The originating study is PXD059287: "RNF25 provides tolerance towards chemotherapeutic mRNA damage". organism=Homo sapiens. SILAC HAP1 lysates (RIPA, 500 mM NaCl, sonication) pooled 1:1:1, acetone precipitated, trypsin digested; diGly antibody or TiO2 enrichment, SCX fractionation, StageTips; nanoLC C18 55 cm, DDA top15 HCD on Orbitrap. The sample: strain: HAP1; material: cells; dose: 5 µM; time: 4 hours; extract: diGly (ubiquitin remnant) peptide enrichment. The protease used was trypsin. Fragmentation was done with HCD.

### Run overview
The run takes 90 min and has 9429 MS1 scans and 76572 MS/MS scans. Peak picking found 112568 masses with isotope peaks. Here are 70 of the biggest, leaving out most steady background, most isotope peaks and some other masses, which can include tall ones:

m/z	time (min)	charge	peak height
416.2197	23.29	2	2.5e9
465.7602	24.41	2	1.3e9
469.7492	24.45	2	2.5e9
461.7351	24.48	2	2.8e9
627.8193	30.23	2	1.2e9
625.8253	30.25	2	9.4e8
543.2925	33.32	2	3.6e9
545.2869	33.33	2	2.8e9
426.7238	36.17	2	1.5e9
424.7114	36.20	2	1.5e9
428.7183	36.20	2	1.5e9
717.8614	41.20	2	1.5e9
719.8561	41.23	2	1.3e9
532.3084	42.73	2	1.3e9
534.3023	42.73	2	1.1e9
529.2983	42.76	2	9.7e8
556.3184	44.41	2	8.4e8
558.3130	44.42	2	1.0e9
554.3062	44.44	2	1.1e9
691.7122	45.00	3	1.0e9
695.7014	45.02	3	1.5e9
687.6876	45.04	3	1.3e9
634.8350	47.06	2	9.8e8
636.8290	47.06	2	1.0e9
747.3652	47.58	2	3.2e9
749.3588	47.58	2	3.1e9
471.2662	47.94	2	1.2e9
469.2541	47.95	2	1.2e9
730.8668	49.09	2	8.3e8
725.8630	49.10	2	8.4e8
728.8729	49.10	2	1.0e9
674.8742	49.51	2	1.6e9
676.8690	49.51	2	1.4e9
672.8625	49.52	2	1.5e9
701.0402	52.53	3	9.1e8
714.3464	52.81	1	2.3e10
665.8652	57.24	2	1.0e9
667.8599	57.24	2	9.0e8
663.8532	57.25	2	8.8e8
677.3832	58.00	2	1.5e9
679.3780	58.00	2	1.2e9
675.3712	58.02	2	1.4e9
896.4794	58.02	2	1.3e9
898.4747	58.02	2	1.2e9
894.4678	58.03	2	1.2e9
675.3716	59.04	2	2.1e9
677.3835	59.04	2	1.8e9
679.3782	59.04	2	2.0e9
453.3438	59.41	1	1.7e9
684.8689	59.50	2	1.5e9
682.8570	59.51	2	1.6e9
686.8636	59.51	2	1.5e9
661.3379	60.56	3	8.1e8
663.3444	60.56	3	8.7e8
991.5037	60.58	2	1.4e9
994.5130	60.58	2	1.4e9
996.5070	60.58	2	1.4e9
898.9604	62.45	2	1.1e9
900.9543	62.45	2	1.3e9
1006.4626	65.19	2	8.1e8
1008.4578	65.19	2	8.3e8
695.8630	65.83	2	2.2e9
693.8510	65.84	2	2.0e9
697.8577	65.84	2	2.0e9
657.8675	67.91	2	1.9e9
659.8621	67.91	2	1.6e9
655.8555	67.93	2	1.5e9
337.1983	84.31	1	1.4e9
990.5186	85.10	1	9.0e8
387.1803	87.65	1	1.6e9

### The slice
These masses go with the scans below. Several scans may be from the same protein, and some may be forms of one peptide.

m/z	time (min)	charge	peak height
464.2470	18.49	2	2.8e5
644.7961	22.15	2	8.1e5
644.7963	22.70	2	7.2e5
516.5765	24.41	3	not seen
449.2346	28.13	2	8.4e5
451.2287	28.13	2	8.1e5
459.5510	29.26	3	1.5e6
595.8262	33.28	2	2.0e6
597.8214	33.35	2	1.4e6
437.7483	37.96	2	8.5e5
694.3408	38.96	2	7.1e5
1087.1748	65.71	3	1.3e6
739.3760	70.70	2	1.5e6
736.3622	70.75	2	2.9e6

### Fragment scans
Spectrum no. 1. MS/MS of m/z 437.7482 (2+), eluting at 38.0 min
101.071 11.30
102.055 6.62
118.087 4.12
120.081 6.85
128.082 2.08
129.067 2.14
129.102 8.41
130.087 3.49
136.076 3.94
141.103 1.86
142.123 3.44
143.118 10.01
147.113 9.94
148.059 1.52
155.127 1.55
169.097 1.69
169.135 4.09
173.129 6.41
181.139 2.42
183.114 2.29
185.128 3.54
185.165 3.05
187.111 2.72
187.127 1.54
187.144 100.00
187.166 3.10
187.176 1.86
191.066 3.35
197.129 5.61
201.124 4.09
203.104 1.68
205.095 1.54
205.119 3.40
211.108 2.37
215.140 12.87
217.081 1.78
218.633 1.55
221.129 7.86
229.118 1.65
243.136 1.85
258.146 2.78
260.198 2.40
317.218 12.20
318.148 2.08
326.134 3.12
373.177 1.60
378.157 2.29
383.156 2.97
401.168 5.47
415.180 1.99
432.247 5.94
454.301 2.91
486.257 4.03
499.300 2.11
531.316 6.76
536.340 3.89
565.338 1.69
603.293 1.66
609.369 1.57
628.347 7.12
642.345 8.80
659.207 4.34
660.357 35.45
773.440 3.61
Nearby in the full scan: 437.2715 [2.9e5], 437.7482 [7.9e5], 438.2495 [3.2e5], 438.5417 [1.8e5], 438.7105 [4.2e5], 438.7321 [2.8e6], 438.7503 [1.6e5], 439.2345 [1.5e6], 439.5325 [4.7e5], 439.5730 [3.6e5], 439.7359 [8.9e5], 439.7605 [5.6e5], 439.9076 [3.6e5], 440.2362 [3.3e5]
Putative IDs:
1. TIEVDGIK | very high
Fragment assignments: a2 (187.144), y6 (660.357), b2 (215.140), y3 (317.218), y1 (147.113), y6-H2O (642.345), y1-H2O (129.102), y5 (531.316), imm E (102.055), y4 (432.247), b2-H2O (197.129), int EVDG (401.168), int EV-CO (201.124), y7 (773.440), y1-NH3 (130.087), y2 (260.198), int EV-H2O (211.108), int IE (243.136), int EV (229.118)

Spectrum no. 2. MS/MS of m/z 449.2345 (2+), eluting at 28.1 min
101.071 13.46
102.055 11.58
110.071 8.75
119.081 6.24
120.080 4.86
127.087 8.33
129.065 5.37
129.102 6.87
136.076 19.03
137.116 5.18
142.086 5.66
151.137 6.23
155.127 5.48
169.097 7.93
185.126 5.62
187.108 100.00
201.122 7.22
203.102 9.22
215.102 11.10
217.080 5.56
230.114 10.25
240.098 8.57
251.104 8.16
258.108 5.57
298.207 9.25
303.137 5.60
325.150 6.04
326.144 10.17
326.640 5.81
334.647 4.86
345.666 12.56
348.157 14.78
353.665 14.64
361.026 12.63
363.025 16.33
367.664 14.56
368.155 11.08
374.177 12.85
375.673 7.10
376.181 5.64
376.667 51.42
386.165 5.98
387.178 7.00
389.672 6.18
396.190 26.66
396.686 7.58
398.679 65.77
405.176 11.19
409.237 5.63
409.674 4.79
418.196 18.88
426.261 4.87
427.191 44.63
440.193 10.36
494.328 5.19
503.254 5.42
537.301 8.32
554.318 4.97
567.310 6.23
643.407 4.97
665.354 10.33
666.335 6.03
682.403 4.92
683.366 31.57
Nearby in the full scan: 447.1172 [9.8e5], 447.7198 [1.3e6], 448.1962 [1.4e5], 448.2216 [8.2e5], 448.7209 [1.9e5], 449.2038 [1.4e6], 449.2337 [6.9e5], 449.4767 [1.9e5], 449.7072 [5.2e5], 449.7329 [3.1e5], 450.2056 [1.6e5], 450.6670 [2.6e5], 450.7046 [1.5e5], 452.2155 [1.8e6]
Putative IDs:
1. DVEQQFK[Label:2H(4)] | very high
Fragment assignments: a2 (187.108), y5 (683.366), imm Q (101.071), imm E (102.055), b2 (215.102), int EQQ-H2O (368.155), y5-H2O (665.354), y2 (298.207), y4-NH3 (537.301), y1 (151.137), y5-NH3 (666.335), int EQQ (386.165), y3-NH3 (409.237), y4 (554.318), y3 (426.261), imm F (120.080)

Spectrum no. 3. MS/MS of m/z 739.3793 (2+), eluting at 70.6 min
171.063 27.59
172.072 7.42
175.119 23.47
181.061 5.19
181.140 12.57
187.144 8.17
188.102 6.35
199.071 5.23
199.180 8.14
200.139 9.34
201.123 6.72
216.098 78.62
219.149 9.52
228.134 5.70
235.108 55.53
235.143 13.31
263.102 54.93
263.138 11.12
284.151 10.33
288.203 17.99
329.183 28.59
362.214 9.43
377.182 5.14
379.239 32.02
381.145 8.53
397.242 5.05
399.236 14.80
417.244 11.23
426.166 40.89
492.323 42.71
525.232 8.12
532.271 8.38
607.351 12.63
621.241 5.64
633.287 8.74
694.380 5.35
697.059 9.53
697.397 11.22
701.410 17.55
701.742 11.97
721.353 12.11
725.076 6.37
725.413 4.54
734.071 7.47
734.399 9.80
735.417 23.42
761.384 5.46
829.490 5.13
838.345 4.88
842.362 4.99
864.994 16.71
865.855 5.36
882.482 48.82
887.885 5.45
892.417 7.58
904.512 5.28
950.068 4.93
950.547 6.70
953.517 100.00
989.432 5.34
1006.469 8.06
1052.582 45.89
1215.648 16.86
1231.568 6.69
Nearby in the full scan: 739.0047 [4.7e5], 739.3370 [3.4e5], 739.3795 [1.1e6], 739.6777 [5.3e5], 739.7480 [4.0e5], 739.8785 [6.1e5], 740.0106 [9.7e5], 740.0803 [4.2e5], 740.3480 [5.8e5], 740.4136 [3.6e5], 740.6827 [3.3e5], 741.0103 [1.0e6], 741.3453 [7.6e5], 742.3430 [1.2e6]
Putative IDs:
1. DFYVAFQDLPTR[Label:13C(6)] | very high
Fragment assignments: y8 (953.517), a2 (235.108), b2 (263.102), y7 (882.482), y9 (1052.582), y4 (492.323), b3 (426.166), y3 (379.239), y6 (735.417), y10 (1215.648), int YV-CO (235.143), y5 (607.351), y1 (181.140), int YV (263.138), y3-NH3 (362.214), b4 (525.232)

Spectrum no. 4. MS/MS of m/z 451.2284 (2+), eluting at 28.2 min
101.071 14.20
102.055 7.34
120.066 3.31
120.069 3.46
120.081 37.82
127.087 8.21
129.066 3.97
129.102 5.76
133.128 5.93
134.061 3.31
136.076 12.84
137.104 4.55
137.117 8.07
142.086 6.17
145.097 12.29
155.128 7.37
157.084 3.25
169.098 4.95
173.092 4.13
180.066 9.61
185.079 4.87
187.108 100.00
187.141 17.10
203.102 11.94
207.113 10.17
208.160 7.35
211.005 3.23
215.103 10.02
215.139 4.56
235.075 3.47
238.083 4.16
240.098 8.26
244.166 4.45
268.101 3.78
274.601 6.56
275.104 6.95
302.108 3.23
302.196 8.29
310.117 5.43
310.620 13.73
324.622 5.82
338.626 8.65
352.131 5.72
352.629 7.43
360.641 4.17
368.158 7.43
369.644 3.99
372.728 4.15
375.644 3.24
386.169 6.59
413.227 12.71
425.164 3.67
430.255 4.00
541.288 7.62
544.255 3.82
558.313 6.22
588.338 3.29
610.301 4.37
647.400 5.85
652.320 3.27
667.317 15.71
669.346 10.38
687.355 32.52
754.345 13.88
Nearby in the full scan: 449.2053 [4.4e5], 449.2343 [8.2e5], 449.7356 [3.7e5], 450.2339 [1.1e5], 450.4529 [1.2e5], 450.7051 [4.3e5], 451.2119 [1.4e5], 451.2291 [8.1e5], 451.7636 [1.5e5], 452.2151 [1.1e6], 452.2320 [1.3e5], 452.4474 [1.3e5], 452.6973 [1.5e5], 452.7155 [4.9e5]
Compared with scan 2, this peptide measures about 3.99 Da heavier. The peaks in common include that scan's b2. Shifted by that mass: scan 2's y1 to 155.128, y2 to 302.196, y3 to 430.255, y4 to 558.313, y5 to 687.355.
Putative IDs:
1. DVEQQFK[Label:13C(6)15N(2)] | very high
Fragment assignments: a2 (187.108), imm F (120.081), y5 (687.355), imm Q (101.071), y3-NH3 (413.227), y5-H2O (669.346), b2 (215.103), y2 (302.196), y1-H2O (137.117), y4-NH3 (541.288), int EQQ-H2O (368.158), y1 (155.128), imm E (102.055), int EQQ (386.169), y4 (558.313), y3 (430.255)

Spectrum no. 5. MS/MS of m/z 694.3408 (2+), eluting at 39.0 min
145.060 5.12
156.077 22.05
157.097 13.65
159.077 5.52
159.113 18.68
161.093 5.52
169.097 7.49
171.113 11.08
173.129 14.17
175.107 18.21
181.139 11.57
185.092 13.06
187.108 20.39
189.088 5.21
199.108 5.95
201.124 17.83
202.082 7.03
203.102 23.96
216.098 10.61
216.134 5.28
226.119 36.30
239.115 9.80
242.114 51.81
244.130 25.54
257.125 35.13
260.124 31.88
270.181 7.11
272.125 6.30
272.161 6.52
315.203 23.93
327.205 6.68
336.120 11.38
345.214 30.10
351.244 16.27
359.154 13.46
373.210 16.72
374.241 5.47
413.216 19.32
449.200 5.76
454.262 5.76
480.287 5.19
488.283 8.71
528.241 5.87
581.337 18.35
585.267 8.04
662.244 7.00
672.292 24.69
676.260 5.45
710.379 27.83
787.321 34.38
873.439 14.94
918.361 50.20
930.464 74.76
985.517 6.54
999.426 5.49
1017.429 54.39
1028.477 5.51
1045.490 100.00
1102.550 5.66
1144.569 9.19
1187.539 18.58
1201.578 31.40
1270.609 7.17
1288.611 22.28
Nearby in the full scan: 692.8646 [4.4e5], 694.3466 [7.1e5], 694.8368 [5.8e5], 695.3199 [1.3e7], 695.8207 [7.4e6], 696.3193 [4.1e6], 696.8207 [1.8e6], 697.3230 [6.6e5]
Putative IDs:
1. VSGVDGYETEGIR[Label:13C(6)] | very high
Fragment assignments: y9 (1045.490), y8 (930.464), b3-H2O (226.119), y11 (1201.578), y6 (710.379), b3 (244.130), y12 (1288.611), b2 (187.108), a2 (159.113), y5 (581.337), y3 (351.244), y7 (873.439), int SGVD (359.154), y1 (181.139), int DGY (336.120), y10 (1144.569), b2-H2O (169.097), y12-H2O (1270.609), int GVD (272.125), y9-NH3 (1028.477), a3 (216.134), y4 (480.287)

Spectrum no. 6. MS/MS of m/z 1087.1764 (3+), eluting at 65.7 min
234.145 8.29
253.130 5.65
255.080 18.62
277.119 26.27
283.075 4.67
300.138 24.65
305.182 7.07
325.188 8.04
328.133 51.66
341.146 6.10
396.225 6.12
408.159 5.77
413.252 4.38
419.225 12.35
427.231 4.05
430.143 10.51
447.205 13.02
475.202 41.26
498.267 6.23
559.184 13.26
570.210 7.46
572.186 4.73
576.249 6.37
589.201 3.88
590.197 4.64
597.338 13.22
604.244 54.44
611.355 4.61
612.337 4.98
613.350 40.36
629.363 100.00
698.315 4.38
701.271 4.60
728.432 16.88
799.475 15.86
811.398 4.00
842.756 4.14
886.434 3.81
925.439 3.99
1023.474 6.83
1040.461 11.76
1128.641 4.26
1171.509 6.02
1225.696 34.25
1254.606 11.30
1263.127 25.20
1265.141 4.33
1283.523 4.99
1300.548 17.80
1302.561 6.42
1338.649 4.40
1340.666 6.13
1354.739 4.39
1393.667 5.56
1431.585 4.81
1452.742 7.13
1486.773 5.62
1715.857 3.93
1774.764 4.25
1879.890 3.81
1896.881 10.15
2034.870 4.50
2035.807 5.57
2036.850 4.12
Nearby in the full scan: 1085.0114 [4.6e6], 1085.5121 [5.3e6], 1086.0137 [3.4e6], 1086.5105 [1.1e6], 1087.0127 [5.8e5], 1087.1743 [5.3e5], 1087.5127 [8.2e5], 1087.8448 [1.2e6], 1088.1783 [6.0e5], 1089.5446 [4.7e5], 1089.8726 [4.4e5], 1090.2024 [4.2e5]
Putative IDs:
1. C[+125.0477]VFEMPNENDKLNDMEPSK[+114.0429]AVPLNASK | high
Fragment assignments: y6 (629.363), b4 (604.244), b2 (328.133), b3 (475.202), y11^2 (613.350), y11 (1225.696), int FE (277.119), y22^2 (1263.127), a2 (300.138), y7 (728.432), y8 (799.475), int PSK[+114.0429]AV (597.338), a3 (447.205), y4 (419.225), y22-NH3^2 (1254.606), y2 (234.145), int PLN (325.188), y3 (305.182), a4 (576.249), int PSK[+114.0429]A (498.267), int PLNA (396.225), int PNE (341.146), int FEM (408.159), y6-NH3 (612.337), y6-H2O (611.355), y12 (1354.739), int K[+114.0429]AV (413.252), int PNENDK (698.315), y10 (1128.641), b14 (1774.764), int PSK[+114.0429] (427.231)

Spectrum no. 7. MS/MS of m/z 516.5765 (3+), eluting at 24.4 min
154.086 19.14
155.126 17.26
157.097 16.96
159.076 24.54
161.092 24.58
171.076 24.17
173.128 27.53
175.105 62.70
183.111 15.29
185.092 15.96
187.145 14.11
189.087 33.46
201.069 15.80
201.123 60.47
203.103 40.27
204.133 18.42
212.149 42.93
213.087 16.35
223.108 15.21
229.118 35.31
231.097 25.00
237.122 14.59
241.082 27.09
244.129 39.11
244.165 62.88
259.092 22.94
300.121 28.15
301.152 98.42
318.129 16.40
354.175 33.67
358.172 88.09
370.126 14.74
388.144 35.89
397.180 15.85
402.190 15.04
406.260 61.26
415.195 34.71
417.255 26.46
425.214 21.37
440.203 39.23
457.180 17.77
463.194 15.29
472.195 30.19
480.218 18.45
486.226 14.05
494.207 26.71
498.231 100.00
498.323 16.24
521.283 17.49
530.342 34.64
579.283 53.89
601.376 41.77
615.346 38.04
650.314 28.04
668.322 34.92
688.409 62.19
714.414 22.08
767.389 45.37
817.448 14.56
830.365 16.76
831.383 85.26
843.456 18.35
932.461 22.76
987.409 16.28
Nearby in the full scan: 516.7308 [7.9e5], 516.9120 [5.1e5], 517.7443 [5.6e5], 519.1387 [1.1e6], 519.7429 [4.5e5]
Putative IDs:
1. VEEEEDESALK[GG]R | high
Fragment assignments: y5 (688.409), a2 (201.123), y4 (601.376), b2 (229.118), y3 (530.342), y2 (417.255), y6 (817.448)

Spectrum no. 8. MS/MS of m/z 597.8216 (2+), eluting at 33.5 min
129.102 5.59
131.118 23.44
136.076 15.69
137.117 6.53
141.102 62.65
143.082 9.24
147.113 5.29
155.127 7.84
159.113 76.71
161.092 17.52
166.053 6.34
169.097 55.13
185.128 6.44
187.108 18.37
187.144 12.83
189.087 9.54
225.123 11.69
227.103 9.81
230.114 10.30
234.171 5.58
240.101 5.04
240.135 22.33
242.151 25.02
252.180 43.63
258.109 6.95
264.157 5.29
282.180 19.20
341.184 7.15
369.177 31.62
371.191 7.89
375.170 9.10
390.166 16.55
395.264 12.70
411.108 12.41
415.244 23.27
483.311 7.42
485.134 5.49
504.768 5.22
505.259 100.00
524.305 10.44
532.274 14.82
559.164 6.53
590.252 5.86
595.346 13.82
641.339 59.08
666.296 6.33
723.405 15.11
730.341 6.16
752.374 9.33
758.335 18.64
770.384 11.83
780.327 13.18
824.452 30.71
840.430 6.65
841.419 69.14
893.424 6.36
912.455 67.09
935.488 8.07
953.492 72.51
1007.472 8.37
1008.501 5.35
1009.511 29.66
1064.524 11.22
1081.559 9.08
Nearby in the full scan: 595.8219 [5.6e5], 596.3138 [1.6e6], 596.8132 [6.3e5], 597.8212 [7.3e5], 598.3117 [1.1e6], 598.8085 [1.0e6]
Putative IDs:
1. IQETQAELPR[Label:13C(6)15N(4)] | very high
Fragment assignments: y8 (953.492), y7 (824.452), b2 (242.151), y2 (282.180), y6 (723.405), y9-H2O^2 (532.274), y5 (595.346), y3 (395.264), b2-NH3 (225.123), y9-NH3 (1064.524), y4 (524.305), y9 (1081.559), y8-H2O (935.488), b3 (371.191), y1 (185.128)

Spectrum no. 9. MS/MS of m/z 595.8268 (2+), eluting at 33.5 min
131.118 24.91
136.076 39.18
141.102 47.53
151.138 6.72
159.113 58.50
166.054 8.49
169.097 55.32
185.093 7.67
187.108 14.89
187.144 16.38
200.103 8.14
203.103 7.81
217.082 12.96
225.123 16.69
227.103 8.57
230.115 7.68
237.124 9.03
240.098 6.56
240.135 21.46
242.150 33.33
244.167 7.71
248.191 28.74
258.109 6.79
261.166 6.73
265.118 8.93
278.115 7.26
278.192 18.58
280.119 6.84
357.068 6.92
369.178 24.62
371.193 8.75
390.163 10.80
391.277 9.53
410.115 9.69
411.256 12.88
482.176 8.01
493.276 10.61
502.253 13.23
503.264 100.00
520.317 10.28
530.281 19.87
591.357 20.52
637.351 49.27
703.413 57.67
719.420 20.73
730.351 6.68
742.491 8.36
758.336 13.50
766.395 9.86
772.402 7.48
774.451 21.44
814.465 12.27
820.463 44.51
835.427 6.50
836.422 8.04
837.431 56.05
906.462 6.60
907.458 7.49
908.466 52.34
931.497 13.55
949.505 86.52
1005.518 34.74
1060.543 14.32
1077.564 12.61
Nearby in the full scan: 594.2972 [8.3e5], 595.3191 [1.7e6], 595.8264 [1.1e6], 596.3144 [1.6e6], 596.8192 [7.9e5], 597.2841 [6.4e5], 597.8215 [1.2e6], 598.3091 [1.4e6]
Against scan 8, the neutral mass is about 3.99 Da lighter. The peaks in common include that scan's b2 and b3. Moved by the same mass: scan 8's y2 to 278.192, y3 to 391.277, y4 to 520.317, y5 to 591.357, y6 to 719.420.
Putative IDs:
1. IQETQAELPR[Label:13C(6)] | very high
Fragment assignments: y8 (949.505), y7 (820.463), b2 (242.150), y6 (719.420), y5 (591.357), y9-H2O^2 (530.281), y2 (278.192), b2-NH3 (225.123), y9-NH3 (1060.543), y8-H2O (931.497), y9 (1077.564), y4 (520.317), y3 (391.277), b3 (371.193), y2-NH3 (261.166)

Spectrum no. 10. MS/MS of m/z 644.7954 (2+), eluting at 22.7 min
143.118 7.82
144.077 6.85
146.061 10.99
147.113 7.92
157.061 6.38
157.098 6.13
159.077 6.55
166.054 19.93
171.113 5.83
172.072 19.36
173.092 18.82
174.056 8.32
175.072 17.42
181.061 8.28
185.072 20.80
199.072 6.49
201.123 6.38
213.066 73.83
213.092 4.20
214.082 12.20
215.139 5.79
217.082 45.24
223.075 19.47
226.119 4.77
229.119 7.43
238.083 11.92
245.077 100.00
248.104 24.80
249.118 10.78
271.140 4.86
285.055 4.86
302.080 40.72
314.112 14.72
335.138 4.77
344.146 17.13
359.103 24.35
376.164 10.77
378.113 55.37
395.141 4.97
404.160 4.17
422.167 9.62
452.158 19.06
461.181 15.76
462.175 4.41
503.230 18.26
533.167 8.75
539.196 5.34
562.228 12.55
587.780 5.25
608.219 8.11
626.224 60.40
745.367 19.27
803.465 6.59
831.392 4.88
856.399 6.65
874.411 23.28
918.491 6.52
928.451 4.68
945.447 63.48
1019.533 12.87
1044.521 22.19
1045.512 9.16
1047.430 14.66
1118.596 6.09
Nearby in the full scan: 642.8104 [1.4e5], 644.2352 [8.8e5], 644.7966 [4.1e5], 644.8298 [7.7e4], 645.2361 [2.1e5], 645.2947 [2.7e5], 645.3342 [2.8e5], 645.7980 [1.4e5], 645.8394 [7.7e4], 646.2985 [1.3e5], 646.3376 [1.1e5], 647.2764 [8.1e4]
Putative IDs:
1. DEVAEK[+114.0429]C[+125.0477]QK | high
Fragment assignments: b2 (245.077), y6 (945.447), a2 (217.082), y5 (874.411), y7 (1044.521), y4 (745.367), y3 (503.230), b3 (344.146), y1 (147.113), y5-H2O (856.399)

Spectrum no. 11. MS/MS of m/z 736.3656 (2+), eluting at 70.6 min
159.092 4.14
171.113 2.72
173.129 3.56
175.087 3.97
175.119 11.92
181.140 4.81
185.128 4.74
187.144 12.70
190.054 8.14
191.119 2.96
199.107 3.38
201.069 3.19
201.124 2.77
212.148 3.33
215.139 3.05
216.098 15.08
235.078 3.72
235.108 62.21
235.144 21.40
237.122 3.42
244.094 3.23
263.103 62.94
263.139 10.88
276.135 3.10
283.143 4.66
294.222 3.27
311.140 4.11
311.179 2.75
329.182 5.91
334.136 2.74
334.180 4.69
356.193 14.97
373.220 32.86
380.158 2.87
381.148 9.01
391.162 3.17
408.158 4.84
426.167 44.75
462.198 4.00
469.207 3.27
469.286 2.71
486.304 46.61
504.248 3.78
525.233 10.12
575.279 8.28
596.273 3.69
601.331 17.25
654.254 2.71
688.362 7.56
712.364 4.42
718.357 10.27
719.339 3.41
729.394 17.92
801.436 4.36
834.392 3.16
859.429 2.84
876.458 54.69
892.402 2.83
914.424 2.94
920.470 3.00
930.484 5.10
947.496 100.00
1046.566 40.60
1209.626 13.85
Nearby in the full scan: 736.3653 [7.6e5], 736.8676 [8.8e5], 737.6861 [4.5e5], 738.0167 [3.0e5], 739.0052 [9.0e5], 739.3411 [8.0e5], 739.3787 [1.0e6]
Compared with scan 3, the neutral mass is about 6.03 Da lighter. Shared peaks include that scan's b2, b3 and b4. Shifted by that mass: that scan's y3 to 373.220, y4 to 486.304, y5 to 601.331, y6 to 729.394, y7 to 876.458.
Putative IDs:
1. DFYVAFQDLPTR | very high
Fragment assignments: y8 (947.496), b2 (263.103), a2 (235.108), y7 (876.458), y4 (486.304), b3 (426.167), y9 (1046.566), y3 (373.220), int YV-CO (235.144), y6 (729.394), y5 (601.331), int QD-CO (216.098), y3-NH3 (356.193), y10 (1209.626), y1 (175.119), int YV (263.139), b4 (525.233), b3-H2O (408.158), int FY-CO (283.143), y6-NH3 (712.364), int FY (311.140), int AFQD (462.198), int FQDL (504.248), b5 (596.273), int PT (199.107), int QD (244.094), int FQD (391.162), int FQ (276.135), y7-NH3 (859.429), int VA (171.113)

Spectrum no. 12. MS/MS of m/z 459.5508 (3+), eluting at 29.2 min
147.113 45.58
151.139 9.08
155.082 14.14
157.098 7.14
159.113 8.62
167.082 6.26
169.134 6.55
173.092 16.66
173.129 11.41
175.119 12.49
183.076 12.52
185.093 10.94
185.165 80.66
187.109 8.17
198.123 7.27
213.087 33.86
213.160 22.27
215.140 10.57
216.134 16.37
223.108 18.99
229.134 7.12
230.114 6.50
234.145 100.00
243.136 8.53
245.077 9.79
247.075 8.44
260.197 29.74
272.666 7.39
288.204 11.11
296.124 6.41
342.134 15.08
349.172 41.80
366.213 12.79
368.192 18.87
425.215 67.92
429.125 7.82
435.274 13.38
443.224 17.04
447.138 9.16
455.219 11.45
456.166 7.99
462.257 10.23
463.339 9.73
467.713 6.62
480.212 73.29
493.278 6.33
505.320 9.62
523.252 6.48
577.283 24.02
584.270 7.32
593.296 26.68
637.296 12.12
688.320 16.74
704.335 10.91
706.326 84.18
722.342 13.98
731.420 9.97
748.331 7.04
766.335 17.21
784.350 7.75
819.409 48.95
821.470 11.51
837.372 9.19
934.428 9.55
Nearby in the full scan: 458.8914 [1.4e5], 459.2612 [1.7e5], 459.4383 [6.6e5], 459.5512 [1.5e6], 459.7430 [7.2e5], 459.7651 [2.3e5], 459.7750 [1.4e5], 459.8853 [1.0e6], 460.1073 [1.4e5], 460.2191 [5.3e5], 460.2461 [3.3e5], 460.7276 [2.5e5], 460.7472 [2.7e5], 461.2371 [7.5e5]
Putative IDs:
1. EAK[GG]PDELMDSK | very high
Fragment assignments: y2 (234.145), y4 (480.212), b3-H2O (425.215), y1 (147.113), y3 (349.172), int PD (213.087), y5 (593.296), b6-H2O (766.335), b3 (443.224), a2 (173.092), y2-H2O (216.134), y6 (722.342), b2-H2O (183.076), b5-H2O (637.296), int PD-CO (185.093), y6-H2O (704.335), int EL-CO (215.140), int DE (245.077), y8 (934.428), y7 (837.372), int EL (243.136), int MD (247.075), b6 (784.350), int K[GG]PDE (584.270), y8^2 (467.713), b4-NH3 (523.252)

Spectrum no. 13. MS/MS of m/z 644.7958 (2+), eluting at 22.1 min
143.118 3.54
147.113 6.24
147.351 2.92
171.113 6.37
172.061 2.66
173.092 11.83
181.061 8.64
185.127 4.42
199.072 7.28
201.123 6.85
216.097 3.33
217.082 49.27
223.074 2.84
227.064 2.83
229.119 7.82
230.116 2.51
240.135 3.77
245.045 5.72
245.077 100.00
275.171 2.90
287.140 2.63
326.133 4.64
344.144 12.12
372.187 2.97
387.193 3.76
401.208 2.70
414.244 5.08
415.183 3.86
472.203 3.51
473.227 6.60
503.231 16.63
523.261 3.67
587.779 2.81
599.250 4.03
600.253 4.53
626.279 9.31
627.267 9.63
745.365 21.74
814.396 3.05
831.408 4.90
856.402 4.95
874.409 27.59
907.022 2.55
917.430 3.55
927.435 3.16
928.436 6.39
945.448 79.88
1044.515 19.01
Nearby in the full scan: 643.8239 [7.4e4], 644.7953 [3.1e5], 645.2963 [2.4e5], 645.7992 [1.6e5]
The same precursor as scan 10. Shared peaks include that scan's b2, b3, y1, y3, y4, y5, y6 and y7.
Putative IDs:
1. DEVAEK[+114.0429]C[+125.0477]QK | high
Fragment assignments: b2 (245.077), y6 (945.448), a2 (217.082), y5 (874.409), y4 (745.365), y7 (1044.515), y3 (503.231), b3 (344.144), int EV (229.119), int EV-CO (201.123), y6^2 (473.227), int VA (171.113), y1 (147.113), y5-H2O (856.402), b3-H2O (326.133), b4 (415.183), int VA-CO (143.118), y6-H2O (927.435), int EK[+114.0429] (372.187), y2 (275.171), b2-H2O (227.064)

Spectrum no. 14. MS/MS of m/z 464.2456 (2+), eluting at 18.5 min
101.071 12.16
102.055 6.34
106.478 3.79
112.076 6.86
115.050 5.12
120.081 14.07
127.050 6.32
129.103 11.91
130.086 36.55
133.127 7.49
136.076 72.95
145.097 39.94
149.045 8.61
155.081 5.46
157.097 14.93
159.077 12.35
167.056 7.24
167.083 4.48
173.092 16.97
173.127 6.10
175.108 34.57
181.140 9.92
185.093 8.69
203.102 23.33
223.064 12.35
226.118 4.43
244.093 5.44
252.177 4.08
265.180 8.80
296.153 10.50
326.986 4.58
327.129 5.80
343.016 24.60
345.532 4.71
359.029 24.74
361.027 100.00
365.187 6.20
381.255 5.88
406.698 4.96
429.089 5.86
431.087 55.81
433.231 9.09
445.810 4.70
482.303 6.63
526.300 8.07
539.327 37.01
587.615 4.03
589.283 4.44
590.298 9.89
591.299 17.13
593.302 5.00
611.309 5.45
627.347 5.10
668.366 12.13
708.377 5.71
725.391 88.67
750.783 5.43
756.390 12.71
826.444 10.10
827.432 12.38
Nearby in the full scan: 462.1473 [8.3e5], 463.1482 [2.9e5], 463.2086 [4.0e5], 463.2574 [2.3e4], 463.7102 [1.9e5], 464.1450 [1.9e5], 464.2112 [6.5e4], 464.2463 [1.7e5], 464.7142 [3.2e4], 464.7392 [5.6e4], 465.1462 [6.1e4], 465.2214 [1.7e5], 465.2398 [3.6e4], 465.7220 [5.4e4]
Putative IDs:
1. TTGEGTSLR[Label:13C(6)] | very high
Fragment assignments: y7 (725.391), y5 (539.327), a2 (175.108), b2 (203.102), y6 (668.366), y8 (826.444), y1 (181.140), b2-H2O (185.093), y4 (482.303), imm E (102.055), y3 (381.255), int GEG (244.093)

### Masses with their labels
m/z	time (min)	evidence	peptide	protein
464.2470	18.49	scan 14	TTGEGTSLR[Label:13C(6)]	MCM6
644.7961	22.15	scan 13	DEVAEK[+114.0429]C[+125.0477]QK	MCM6
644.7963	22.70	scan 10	DEVAEK[+114.0429]C[+125.0477]QK	MCM6
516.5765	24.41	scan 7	VEEEEDESALK[GG]R	MCM6
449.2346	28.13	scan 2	DVEQQFK[Label:2H(4)]	MCM6
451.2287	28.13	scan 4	DVEQQFK[Label:13C(6)15N(2)]	MCM6
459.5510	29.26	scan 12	EAK[GG]PDELMDSK	VAPA
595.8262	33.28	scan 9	IQETQAELPR[Label:13C(6)]	MCM6
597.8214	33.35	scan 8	IQETQAELPR[Label:13C(6)15N(4)]	MCM6
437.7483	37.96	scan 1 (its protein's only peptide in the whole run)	TIEVDGIK	RAB15 (rests on one peptide)
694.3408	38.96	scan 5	VSGVDGYETEGIR[Label:13C(6)]	MCM6
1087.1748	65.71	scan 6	C[+125.0477]VFEMPNENDKLNDMEPSK[+114.0429]AVPLNASK	VAPA
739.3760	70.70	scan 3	DFYVAFQDLPTR[Label:13C(6)]	MCM6
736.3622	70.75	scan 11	DFYVAFQDLPTR	MCM6

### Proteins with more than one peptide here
- Scans 2, 3, 4, 5, 7, 8, 9, 10, 11, 13 and 14: 7 peptides of DNA replication licensing factor MCM6 (MCM6, Q14566). These scans cover residues 20-28, 109-120, 167-173, 208-217, 270-282, 379-387 and 734-745 of its 821 residues.
- Scans 6 and 12: 2 peptides of Vesicle-associated membrane protein-associated protein A (VAPA, Q9P0L0). These scans cover residues 115-125 and 128-154 of its 249 residues.